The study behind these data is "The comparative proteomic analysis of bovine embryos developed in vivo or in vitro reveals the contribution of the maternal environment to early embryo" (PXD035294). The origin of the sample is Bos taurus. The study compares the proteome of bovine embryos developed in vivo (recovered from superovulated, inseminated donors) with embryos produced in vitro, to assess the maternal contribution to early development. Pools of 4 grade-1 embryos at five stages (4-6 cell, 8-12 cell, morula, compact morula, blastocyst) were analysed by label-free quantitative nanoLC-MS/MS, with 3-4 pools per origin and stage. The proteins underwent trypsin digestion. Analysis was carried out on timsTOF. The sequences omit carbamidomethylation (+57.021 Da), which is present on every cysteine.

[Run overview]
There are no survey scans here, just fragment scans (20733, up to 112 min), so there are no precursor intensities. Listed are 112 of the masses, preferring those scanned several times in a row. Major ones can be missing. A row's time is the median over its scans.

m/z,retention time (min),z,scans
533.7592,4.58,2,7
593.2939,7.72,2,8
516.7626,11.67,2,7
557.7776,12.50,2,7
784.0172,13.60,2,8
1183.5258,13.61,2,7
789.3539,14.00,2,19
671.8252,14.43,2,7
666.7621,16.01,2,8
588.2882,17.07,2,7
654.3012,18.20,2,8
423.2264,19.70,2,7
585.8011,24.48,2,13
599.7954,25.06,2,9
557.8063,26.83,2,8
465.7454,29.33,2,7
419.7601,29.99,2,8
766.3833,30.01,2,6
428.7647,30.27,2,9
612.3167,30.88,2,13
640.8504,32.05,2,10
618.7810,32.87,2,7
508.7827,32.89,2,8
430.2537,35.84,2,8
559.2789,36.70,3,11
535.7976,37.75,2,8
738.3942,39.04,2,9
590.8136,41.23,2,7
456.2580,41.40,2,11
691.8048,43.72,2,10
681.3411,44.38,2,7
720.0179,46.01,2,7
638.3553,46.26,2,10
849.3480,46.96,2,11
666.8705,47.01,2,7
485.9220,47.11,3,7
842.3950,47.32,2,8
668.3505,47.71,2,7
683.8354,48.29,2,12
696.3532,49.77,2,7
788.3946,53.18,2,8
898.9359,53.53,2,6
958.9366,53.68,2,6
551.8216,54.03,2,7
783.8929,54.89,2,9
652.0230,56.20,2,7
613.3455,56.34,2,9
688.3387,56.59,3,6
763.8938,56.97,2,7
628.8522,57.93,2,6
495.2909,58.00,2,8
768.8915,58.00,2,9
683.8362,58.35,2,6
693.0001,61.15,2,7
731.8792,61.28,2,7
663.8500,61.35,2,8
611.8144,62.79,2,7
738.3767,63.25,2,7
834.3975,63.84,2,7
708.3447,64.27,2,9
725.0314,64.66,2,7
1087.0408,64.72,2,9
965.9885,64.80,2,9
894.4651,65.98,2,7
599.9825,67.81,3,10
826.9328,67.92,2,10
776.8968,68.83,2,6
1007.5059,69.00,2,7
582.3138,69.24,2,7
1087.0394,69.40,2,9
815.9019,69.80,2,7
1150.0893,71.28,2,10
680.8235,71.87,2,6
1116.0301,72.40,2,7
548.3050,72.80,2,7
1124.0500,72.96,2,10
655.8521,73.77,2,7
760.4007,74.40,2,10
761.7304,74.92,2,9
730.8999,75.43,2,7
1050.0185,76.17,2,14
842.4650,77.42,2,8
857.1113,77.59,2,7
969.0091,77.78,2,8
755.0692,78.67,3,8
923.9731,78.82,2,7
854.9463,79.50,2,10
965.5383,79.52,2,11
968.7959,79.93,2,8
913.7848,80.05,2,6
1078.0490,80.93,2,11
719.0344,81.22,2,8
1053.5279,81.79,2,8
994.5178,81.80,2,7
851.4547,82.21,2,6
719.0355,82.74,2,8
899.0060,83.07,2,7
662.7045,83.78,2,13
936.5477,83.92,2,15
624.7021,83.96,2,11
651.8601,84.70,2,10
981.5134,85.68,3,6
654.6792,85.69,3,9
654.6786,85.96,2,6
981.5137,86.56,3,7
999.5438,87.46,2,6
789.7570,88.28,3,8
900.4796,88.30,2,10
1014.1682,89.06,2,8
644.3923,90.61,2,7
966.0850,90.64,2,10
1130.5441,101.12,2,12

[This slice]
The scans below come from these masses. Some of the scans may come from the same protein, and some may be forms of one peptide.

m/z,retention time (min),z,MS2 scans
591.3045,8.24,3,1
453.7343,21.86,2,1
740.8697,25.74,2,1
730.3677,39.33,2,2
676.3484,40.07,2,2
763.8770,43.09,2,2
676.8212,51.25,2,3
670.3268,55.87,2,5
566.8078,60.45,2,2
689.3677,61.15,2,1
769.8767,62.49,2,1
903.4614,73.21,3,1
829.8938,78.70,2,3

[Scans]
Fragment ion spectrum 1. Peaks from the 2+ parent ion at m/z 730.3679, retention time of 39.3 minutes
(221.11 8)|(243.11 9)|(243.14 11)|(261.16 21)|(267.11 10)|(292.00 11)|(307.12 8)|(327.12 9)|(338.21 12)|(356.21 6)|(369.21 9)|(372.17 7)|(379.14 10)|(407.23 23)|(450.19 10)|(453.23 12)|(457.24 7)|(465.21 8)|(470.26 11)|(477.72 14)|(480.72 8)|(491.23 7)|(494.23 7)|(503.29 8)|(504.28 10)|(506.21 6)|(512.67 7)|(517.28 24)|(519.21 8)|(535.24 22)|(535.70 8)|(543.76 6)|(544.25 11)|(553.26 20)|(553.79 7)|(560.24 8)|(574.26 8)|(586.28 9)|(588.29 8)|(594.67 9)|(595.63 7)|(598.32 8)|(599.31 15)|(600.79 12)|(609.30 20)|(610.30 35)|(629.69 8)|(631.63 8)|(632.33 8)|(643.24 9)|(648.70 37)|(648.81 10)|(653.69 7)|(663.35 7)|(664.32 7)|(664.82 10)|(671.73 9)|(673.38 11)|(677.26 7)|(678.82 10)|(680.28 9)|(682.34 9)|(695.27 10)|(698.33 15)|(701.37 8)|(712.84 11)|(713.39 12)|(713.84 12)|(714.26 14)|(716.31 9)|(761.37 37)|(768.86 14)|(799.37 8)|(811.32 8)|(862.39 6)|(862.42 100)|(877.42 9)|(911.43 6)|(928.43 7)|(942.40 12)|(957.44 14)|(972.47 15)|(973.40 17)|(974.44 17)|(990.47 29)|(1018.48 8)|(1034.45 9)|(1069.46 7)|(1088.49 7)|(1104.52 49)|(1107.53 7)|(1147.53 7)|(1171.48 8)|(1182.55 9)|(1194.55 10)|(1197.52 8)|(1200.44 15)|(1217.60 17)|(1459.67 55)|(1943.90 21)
What each peak is: y2+ = 261.16 | y4+ = 503.29 | y5+ = 632.33 | y6+ = 761.37 | y7+ = 862.42 | y8+ = 990.47 | y9+ = 1104.52 | y10+ = 1217.60 | y10++ = 609.30 | b2+ = 243.14 | b3+ = 356.21 | b4+ = 470.26 | b5+ = 598.32 | y8-H2O+ = 972.47 | y9-H2O++ = 543.76 | y9-NH3++ = 544.25 | y10-NH3++ = 600.79 | b3-H2O+ = 338.21 | b4-NH3+ = 453.23 | b6-NH3+ = 682.34 | b9-NH3+ = 1069.46 | b10-NH3+ = 1182.55 | internal LNQT = 457.24
Hits: {"ELLNQTEEEINK": 0.99}
Protein: Kinetochore protein NDC80 (NDC80, E1BF82)

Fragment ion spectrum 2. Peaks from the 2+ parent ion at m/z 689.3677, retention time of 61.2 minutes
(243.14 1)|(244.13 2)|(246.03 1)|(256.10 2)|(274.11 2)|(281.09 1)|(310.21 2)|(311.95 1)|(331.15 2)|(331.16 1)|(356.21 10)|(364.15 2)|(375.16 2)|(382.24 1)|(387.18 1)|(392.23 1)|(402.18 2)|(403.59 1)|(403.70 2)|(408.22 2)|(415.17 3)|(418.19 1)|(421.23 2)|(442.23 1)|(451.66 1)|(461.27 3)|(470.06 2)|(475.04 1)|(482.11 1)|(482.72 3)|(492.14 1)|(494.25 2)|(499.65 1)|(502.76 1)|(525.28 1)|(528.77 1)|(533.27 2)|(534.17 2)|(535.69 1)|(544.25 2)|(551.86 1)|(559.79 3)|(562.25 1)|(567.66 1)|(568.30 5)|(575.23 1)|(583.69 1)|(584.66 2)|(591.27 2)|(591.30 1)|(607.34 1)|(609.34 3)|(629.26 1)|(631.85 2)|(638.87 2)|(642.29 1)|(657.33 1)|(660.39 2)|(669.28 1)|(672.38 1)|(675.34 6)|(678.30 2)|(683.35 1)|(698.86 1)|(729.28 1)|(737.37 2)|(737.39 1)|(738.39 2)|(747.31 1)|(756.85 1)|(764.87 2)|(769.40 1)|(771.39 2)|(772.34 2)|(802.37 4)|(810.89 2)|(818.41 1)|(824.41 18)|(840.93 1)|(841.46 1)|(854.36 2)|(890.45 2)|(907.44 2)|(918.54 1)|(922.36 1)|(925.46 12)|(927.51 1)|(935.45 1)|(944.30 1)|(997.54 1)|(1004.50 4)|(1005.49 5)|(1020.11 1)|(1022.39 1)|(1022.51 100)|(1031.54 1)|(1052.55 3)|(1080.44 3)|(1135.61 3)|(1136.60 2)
What each peak is: y4+ = 461.27 | y6+ = 737.39 | y7+ = 824.41 | y8+ = 925.46 | y9+ = 1022.51 | y10+ = 1135.61 | y10++ = 568.30 | b2+ = 243.14 | b3+ = 356.21 | y3-NH3+ = 331.16 | y5-NH3+ = 591.30 | y7-H2O++ = 403.70 | y8-H2O+ = 907.44 | y9-H2O+ = 1004.50 | y9-NH3+ = 1005.49 | y9-H2O++ = 502.76 | y10-NH3++ = 559.79 | internal PTSEF = 562.25
Hits: {"EIIPTSEFINSK": 0.99}
Protein: E3 ubiquitin-protein ligase TRIP12 (TRIP12, E1B7Q7)

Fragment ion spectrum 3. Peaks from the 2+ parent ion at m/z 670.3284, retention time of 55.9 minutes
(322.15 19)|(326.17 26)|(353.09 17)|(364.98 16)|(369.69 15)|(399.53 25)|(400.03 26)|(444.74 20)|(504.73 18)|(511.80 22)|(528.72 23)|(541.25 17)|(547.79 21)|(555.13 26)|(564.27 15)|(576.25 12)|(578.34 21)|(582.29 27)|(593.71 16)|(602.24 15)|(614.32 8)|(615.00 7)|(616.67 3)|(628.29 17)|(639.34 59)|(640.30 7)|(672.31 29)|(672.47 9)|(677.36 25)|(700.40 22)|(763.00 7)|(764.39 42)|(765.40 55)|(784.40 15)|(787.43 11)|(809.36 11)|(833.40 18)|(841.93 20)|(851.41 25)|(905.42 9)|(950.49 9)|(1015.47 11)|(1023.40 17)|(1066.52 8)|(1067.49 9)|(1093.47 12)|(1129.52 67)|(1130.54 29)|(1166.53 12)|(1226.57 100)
What each peak is: y2+ = 322.15 | y4+ = 564.27 | y5+ = 677.36 | y6+ = 764.39 | y7+ = 851.41 | y9+ = 1129.52 | y10+ = 1226.57 | b3+ = 326.17 | b5+ = 576.25 | b8+ = 905.42 | y7-H2O+ = 833.40 | y8-CH4SO+ = 950.49
Hits: {"LPDYSSLEIM(+15.99)R": 0.99}
Protein: E3 ubiquitin-protein ligase TRIP12 (TRIP12, E1B7Q7)

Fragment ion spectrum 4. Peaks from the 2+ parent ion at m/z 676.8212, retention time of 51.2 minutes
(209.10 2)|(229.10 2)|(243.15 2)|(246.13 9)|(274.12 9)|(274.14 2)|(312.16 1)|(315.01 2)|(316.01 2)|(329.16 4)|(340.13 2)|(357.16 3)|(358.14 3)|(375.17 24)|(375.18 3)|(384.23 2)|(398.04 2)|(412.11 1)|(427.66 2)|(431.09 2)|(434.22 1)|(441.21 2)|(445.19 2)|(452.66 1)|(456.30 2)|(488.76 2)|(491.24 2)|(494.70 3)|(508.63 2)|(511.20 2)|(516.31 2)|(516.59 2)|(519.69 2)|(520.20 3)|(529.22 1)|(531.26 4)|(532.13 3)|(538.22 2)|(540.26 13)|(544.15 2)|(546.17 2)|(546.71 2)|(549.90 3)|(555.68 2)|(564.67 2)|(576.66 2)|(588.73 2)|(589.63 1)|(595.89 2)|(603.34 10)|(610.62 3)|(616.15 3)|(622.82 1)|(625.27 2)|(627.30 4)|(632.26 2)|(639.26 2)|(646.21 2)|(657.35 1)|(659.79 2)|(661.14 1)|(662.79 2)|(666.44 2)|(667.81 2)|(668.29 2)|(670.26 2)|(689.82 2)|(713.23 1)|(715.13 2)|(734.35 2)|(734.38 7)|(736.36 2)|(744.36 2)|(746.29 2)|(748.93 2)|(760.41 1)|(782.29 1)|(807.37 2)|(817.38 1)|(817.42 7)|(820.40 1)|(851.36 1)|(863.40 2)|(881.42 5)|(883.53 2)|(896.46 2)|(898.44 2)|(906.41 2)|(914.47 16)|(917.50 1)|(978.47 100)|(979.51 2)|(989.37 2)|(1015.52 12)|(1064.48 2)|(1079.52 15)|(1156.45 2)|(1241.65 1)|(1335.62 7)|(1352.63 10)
What each peak is: y4+ = 516.31 | y5+ = 603.34 | y6+ = 734.38 | y7+ = 881.42 | y7++ = 441.21 | y8+ = 978.47 | y9+ = 1079.52 | y9++ = 540.26 | b2+ = 274.12 | b3+ = 375.17 | y7-CH4SO+ = 817.42 | y7-H2O+ = 863.40 | y8-CH4SO+ = 914.47 | y9-CH4SO+ = 1015.52 | y9-H2O++ = 531.26 | b3-H2O+ = 357.16 | a2+ = 246.13 | p-H2O++ = 667.81 | p+ = 1352.63
Hits: {"CLTPM(+15.99)MSEVIR": 0.95}
Protein: enoyl-CoA hydratase (HADHA, A0A3Q1NDR1)

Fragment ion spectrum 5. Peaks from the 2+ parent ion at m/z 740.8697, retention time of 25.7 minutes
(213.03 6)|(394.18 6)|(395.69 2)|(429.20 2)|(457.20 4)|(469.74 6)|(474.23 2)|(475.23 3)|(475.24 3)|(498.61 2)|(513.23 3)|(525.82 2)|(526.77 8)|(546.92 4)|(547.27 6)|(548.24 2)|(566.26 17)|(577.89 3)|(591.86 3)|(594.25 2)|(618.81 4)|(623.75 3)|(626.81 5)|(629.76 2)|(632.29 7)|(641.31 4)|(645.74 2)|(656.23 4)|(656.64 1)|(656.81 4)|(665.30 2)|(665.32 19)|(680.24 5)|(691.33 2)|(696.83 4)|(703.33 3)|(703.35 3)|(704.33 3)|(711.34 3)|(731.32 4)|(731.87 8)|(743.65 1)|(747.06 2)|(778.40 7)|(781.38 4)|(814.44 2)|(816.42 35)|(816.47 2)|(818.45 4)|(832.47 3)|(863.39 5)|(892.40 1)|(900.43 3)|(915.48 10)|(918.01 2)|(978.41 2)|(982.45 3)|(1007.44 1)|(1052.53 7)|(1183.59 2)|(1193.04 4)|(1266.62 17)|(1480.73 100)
What each peak is: y4+ = 474.23 | y6+ = 632.29 | y7+ = 703.35 | y8+ = 816.42 | y9+ = 915.48 | y10+ = 1052.53 | y10++ = 526.77 | y12++ = 626.81 | y13++ = 691.33 | b4+ = 429.20 | b5+ = 566.26 | b6+ = 665.32 | b7+ = 778.40 | y4-NH3+ = 457.20 | b5-H2O+ = 548.24 | p-H2O++ = 731.87 | p+ = 1480.73
Hits: {"VEAEHVLASAPSDR": 0.99}
Protein: Pyrroline-5-carboxylate reductase 3 (PYCR3, Q58D08)

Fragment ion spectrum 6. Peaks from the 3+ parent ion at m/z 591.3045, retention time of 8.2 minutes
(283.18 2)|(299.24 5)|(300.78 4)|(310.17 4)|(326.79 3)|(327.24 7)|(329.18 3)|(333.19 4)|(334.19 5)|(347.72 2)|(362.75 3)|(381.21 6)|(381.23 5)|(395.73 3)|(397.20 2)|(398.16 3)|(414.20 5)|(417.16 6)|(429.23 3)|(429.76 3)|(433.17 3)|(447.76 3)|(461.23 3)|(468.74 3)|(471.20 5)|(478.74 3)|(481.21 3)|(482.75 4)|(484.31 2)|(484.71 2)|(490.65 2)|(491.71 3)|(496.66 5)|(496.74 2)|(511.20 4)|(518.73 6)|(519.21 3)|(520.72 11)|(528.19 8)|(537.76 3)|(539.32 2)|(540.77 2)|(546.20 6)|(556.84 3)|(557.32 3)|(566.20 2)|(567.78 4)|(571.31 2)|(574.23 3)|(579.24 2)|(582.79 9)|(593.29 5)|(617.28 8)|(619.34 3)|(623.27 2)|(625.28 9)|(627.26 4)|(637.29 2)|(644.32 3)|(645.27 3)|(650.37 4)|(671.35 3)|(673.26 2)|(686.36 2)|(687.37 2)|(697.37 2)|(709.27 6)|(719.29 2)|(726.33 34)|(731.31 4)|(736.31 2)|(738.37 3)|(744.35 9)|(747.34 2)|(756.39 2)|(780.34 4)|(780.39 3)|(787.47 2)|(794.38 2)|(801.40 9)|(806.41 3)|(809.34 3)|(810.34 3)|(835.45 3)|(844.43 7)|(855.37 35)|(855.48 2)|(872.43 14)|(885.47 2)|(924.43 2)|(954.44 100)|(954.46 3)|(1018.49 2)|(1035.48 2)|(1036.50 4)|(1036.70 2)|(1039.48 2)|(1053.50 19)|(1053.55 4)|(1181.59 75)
What each peak is: no assignments
Hits: none found

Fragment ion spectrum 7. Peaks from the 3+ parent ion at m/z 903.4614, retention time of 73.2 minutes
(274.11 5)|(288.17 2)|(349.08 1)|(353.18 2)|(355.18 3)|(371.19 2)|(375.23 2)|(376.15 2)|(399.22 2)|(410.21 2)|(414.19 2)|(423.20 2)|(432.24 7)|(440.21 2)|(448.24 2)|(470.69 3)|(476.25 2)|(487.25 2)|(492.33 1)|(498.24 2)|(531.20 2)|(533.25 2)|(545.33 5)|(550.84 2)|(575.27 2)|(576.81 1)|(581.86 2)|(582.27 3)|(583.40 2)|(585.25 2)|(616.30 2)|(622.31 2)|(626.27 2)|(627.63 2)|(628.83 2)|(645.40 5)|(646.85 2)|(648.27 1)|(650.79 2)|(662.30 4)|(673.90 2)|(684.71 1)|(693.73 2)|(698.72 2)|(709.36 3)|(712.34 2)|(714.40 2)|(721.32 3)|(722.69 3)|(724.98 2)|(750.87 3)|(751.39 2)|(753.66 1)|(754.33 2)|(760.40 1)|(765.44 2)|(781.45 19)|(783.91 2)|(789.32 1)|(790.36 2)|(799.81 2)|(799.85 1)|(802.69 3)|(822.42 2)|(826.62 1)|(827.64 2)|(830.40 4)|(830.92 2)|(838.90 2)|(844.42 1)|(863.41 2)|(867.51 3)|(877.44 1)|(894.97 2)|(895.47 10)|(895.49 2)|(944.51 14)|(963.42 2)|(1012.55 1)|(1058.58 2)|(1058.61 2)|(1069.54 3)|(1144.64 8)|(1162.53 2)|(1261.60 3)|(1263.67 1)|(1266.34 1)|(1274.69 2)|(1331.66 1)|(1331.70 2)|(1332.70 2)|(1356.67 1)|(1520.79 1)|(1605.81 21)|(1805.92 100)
What each peak is: y3+ = 375.23 | y4+ = 432.24 | y5+ = 545.33 | y7+ = 781.45 | y8+ = 944.51 | y10+ = 1144.64 | y13++ = 709.36 | y15+ = 1605.81 | y17+ = 1805.92 | y11-NH3++ = 628.83 | y14-NH3++ = 751.39 | internal LGLD = 399.22
Hits: {"M(+15.99)ADQRQRSLSTSGESLYHVLGLDK picked at isotope +1": 0.85}
Protein: DnaJ homolog subfamily C member 5 (DNAJC5, Q29455)

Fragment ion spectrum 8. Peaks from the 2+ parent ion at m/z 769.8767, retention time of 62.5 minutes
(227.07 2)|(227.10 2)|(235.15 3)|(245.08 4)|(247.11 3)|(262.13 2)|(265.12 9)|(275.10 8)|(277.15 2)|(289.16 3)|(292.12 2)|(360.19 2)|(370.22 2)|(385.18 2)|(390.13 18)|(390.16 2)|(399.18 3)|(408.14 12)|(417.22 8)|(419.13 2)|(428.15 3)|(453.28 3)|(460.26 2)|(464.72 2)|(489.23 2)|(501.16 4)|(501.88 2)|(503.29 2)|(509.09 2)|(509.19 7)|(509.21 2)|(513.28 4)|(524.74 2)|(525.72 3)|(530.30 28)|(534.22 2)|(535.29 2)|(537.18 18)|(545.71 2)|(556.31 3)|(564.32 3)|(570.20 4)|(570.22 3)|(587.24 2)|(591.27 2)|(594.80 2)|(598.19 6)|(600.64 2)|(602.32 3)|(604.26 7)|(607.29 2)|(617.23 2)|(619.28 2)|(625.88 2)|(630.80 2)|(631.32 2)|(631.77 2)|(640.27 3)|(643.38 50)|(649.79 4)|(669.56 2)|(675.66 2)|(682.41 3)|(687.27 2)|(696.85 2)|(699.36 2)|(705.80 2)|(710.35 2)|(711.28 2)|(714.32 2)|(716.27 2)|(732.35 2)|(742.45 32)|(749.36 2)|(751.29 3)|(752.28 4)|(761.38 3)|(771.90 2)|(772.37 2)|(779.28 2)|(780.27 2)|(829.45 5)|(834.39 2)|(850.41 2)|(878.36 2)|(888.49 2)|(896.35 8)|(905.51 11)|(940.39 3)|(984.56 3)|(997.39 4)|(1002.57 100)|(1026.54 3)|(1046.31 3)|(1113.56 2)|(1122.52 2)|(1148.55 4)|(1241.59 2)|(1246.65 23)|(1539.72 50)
What each peak is: y2+ = 289.16 | y3+ = 417.22 | y4+ = 530.30 | y5+ = 643.38 | y6+ = 742.45 | y7+ = 905.51 | y8+ = 1002.57 | y10+ = 1246.65 | b3+ = 408.14 | b4+ = 537.18 | b7+ = 896.35 | b9+ = 1122.52 | y4-NH3+ = 513.28 | y7-NH3+ = 888.49 | y11-NH3++ = 696.85 | b2-H2O+ = 275.10 | b3-H2O+ = 390.13 | b6-H2O+ = 779.28 | b7-H2O+ = 878.36 | a2+ = 265.12 | a4+ = 509.19 | internal DE-H2O = 227.07 | internal EP = 227.10 | internal DE = 245.08 | internal EPY = 390.16 | internal EPYV = 489.23
Hits: {"EYDEPYVLLQNR": 0.99}
Protein: Multidrug resistance-associated protein 4 (LOC515333, G3MW12)

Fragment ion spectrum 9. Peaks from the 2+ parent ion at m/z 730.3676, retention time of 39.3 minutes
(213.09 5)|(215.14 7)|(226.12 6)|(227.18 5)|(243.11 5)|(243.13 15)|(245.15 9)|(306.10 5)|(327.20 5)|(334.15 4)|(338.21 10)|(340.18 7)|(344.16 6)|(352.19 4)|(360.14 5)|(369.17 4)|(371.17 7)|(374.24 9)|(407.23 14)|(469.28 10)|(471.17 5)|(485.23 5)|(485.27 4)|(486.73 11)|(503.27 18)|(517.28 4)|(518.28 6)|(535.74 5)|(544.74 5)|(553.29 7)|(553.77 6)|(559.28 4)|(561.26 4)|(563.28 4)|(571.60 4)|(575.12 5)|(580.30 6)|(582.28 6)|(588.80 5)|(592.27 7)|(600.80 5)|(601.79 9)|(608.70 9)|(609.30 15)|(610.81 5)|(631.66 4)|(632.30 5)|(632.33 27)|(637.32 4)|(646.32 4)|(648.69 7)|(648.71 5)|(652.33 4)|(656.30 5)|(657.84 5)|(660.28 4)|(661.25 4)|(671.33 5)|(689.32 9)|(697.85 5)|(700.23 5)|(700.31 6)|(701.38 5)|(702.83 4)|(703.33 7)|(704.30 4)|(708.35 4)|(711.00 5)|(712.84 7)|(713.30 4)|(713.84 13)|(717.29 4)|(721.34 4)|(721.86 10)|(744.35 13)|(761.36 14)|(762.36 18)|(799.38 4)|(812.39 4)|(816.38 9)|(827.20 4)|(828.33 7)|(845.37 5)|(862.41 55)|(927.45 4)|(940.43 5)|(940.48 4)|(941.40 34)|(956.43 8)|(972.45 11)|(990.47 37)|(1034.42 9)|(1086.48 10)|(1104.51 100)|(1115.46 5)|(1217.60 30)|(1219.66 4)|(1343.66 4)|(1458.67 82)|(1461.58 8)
Same precursor as scan 1 and at about the same time. The peaks in common include scan 1's b2+, y5+, y6+, y7+, y8+, y9+, y10+ and y10++.
What each peak is: y3+ = 374.24 | y4+ = 503.27 | y5+ = 632.33 | y6+ = 761.36 | y7+ = 862.41 | y8+ = 990.47 | y9+ = 1104.51 | y10+ = 1217.60 | y10++ = 609.30 | b2+ = 243.13 | b9+ = 1086.48 | y4-H2O+ = 485.27 | y6-NH3+ = 744.35 | y7-NH3+ = 845.37 | y8-H2O+ = 972.45 | y8-H2O++ = 486.73 | y10-NH3++ = 600.80 | b3-H2O+ = 338.21 | b5-H2O+ = 580.30 | b8-NH3+ = 940.43 | a2+ = 215.14 | p-NH3++ = 721.86 | internal NQ = 243.11 | internal TEE = 360.14 | internal LLNQ = 469.28
Hits: {"ELLNQTEEEINK": 0.99}
Protein: Kinetochore protein NDC80 (NDC80, E1BF82)

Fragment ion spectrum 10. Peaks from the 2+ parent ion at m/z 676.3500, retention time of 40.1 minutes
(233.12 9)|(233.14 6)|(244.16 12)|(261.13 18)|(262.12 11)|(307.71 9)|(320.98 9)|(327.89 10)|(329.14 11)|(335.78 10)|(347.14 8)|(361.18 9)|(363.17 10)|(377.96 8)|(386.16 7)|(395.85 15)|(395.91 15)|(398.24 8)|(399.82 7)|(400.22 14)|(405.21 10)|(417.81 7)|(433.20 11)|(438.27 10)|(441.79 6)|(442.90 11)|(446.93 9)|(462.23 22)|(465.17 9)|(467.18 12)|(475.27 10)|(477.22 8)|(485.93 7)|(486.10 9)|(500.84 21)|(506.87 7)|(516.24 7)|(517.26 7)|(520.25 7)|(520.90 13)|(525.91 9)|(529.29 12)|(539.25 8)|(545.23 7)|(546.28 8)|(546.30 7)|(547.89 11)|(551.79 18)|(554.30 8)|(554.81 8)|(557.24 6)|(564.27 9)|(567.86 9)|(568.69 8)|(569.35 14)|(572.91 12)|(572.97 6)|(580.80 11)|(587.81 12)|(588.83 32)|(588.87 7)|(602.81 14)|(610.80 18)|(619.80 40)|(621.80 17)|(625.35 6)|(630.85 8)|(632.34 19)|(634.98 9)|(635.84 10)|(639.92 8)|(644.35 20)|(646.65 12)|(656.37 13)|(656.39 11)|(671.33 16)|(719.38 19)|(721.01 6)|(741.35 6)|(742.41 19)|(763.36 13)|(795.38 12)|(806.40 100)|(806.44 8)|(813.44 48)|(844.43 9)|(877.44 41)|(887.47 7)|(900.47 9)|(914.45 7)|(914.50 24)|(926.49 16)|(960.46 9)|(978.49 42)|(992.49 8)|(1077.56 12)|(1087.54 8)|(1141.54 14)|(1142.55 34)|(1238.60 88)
What each peak is: y2+ = 244.16 | y4+ = 462.23 | y6+ = 632.34 | y7+ = 719.38 | y8+ = 806.40 | y9+ = 877.44 | y10+ = 978.49 | y11+ = 1141.54 | y12+ = 1238.60 | y12++ = 619.80 | b5+ = 546.30 | y8-CH4SO+ = 742.41 | y9-CH4SO+ = 813.44 | y10-H2O+ = 960.46 | y12-CH4SO++ = 587.81 | y12-H2O++ = 610.80 | p-CH4SO++ = 644.35 | internal PYTA = 433.20
Hits: {"LPYTASSGLM(+15.99)APK": 0.99}
Protein: V-type proton ATPase subunit S1 (ATP6AP1, P40682)

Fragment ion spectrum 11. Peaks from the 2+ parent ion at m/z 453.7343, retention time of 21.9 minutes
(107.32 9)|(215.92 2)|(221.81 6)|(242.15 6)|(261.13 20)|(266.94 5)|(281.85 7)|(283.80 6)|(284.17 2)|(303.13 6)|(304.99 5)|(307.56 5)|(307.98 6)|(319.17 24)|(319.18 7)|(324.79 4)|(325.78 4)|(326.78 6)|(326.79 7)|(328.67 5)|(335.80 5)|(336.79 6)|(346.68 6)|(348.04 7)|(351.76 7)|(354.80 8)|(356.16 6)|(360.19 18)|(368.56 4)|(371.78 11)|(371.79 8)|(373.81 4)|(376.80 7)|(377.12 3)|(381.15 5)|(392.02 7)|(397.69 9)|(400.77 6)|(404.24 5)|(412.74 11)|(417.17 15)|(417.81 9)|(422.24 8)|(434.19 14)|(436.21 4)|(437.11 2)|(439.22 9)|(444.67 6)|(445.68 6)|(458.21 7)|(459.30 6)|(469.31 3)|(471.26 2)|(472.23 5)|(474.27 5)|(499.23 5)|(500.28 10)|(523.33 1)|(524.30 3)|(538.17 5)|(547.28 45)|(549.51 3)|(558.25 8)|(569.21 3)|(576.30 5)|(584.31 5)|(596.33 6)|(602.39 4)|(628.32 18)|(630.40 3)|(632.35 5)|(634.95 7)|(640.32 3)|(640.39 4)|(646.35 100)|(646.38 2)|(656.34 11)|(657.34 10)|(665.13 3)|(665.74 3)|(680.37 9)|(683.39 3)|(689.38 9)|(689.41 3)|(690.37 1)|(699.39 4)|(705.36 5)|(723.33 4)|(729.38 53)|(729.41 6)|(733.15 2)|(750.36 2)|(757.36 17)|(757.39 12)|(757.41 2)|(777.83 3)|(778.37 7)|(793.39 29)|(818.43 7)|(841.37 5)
What each peak is: y3+ = 319.18 | y4+ = 434.19 | y5+ = 547.28 | y6+ = 646.35 | y7+ = 793.39 | b2+ = 261.13 | b3+ = 360.19 | y4-NH3+ = 417.17 | y7-CH4SO+ = 729.38 | b5-CH4SO+ = 524.30 | b6-H2O+ = 657.34
Hits: {"IM(+15.99)VLDSGR": 0.90}
Protein: Multidrug resistance-associated protein 4 (LOC515333, G3MW12)

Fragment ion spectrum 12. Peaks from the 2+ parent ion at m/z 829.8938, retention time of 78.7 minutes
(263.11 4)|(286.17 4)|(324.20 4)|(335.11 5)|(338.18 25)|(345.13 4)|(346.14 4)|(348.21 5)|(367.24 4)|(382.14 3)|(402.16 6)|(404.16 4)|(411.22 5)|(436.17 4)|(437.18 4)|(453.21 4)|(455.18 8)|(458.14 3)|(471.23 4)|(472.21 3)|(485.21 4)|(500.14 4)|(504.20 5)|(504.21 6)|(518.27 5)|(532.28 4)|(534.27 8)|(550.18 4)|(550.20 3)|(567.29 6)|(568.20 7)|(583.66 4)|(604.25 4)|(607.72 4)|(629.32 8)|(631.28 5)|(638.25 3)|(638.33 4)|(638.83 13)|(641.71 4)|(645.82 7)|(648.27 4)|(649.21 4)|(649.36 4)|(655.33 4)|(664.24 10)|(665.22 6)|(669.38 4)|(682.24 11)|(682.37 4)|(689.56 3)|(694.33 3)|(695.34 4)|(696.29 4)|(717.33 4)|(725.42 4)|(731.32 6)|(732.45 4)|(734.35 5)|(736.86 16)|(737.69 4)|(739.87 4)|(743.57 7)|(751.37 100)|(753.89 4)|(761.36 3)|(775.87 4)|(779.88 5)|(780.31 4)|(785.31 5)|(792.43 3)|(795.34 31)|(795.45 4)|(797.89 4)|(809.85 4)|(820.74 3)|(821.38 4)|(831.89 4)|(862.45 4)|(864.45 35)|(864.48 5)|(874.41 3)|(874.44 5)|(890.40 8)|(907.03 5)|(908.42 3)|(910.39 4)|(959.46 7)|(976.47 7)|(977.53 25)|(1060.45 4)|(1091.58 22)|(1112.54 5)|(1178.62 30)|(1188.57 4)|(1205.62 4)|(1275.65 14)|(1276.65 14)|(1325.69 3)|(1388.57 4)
What each peak is: y2+ = 338.18 | y3+ = 453.21 | y6+ = 751.37 | y7+ = 864.45 | y8+ = 977.53 | y9+ = 1091.58 | y10+ = 1178.62 | y11+ = 1325.69 | y12++ = 736.86 | b5+ = 568.20 | b6+ = 682.24 | b7+ = 795.34 | b8+ = 908.42 | y6-NH3+ = 734.35 | b5-CH4SO+ = 504.21 | b5-H2O+ = 550.20 | b6-H2O+ = 664.24 | b6-NH3+ = 665.22 | b8-H2O+ = 890.40 | b11-H2O+ = 1188.57 | p-CH4SO++ = 797.89 | p-NH3++ = 821.38 | internal M(+15.99)FS = 382.14
Hits: {"DAM(+15.99)FSNLIGQLDYR": 0.99}
Protein: enoyl-CoA hydratase (HADHA, A0A3Q1NDR1)

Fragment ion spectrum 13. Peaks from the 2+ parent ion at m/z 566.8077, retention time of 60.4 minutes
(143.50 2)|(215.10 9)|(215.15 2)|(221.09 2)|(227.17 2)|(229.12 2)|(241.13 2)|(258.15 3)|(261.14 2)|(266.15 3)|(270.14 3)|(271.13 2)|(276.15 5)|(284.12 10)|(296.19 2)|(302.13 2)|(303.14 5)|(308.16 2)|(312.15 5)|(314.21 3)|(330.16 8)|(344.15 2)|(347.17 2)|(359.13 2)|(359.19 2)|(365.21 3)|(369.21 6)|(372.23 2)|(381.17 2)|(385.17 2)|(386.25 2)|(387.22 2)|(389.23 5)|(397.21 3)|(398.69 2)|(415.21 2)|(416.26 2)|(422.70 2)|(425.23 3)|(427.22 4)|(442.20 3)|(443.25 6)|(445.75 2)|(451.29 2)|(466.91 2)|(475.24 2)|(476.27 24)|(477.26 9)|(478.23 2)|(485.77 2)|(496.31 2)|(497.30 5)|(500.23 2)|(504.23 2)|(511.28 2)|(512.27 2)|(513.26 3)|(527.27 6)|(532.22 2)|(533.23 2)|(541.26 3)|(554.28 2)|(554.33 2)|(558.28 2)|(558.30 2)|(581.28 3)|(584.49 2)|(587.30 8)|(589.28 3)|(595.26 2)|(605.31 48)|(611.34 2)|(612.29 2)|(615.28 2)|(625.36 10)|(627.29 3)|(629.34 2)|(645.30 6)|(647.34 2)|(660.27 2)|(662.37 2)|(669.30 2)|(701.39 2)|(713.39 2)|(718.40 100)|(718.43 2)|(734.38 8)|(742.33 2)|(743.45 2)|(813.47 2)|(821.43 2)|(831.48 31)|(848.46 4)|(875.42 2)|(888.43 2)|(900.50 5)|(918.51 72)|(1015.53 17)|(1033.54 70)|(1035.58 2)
What each peak is: y2+ = 276.15 | y3+ = 389.23 | y4+ = 476.27 | y5+ = 605.31 | y6+ = 718.40 | y7+ = 831.48 | y8+ = 918.51 | y9+ = 1033.54 | b2+ = 215.10 | b3+ = 302.13 | b4+ = 415.21 | y2-H2O+ = 258.15 | y5-H2O+ = 587.30 | y7-H2O+ = 813.47 | y8-H2O+ = 900.50 | y9-H2O+ = 1015.53 | b3-H2O+ = 284.12 | b4-H2O+ = 397.21 | a4+ = 387.22 | p-NH3++ = 558.30 | internal LL = 227.17 | internal SLL-H2O = 296.19 | internal SLL = 314.21 | internal SLLE = 443.25
Hits: {"VDSLLESLEK": 0.99}
Protein: Heterogeneous nuclear ribonucleoprotein C (HNRNPC, F6R631)

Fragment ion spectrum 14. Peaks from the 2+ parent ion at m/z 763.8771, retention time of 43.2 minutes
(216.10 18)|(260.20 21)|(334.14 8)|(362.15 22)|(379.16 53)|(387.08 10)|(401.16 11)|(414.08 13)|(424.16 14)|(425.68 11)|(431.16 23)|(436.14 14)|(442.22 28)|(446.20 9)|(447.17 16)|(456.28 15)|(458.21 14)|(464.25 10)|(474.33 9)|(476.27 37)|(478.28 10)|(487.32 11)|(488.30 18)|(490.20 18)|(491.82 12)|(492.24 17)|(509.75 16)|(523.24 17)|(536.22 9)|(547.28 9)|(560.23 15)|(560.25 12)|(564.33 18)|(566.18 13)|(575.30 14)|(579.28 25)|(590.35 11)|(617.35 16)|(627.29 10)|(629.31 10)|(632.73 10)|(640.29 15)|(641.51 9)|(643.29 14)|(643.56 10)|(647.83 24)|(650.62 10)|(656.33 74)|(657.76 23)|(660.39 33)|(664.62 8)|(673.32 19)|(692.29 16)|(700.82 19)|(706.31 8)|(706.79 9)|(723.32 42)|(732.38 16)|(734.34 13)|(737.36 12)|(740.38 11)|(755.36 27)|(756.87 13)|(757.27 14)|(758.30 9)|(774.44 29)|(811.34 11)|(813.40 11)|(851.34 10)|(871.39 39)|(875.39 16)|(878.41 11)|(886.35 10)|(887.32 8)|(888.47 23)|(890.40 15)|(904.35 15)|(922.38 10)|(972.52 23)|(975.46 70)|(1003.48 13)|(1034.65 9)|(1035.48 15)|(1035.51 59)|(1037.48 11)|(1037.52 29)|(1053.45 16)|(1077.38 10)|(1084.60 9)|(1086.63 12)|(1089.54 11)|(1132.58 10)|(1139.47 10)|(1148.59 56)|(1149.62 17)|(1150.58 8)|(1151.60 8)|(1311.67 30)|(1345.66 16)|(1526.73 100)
What each peak is: y2+ = 260.20 | y4+ = 476.27 | y6+ = 660.39 | y7+ = 774.44 | y8+ = 888.47 | y9+ = 1035.51 | y10+ = 1148.59 | y11+ = 1311.67 | y11++ = 656.33 | b2+ = 216.10 | b3+ = 379.16 | b4+ = 492.24 | y9-NH3++ = 509.75 | y10-CH4SO+ = 1084.60 | y11-NH3++ = 647.83 | a4+ = 464.25 | p-NH3++ = 755.36 | internal M(+15.99)NNA = 447.17
Hits: {"SQYIM(+15.99)NNAISEIK": 0.99}
Protein: Transposase (Q1L836)

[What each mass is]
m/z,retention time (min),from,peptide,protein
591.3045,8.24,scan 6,unknown,-
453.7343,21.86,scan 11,IM(+15.99)VLDSGR,Multidrug resistance-associated protein 4 (G3MW12)
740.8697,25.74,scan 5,VEAEHVLASAPSDR,PYCR3
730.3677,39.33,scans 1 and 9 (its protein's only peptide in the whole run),ELLNQTEEEINK,NDC80 (rests on one peptide)
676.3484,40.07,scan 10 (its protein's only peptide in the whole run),LPYTASSGLM(+15.99)APK,ATP6AP1 (rests on one peptide)
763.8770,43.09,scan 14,SQYIM(+15.99)NNAISEIK,Transposase (Q1L836)
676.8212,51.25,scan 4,CLTPM(+15.99)MSEVIR,HADHA
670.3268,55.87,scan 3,LPDYSSLEIM(+15.99)R,TRIP12
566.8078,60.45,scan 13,VDSLLESLEK,HNRNPC
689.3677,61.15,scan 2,EIIPTSEFINSK,TRIP12
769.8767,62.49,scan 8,EYDEPYVLLQNR,Multidrug resistance-associated protein 4 (G3MW12)
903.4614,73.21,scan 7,M(+15.99)ADQRQRSLSTSGESLYHVLGLDK picked at isotope +1,DNAJC5
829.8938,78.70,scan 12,DAM(+15.99)FSNLIGQLDYR,HADHA

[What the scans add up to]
- Scans 2 and 3: 2 peptides of E3 ubiquitin-protein ligase TRIP12 (TRIP12, E1B7Q7). These scans cover residues 1496-1507 and 1965-1975 of its 1992 residues.
- Scans 4 and 12: 2 peptides of enoyl-CoA hydratase (HADHA, A0A3Q1NDR1). These scans cover residues 430-443 and 557-567 of its 770 residues.
- Scans 8 and 11: 2 peptides of Multidrug resistance-associated protein 4 (LOC515333, G3MW12). These scans cover residues 1207-1214 and 1217-1228 of its 1288 residues.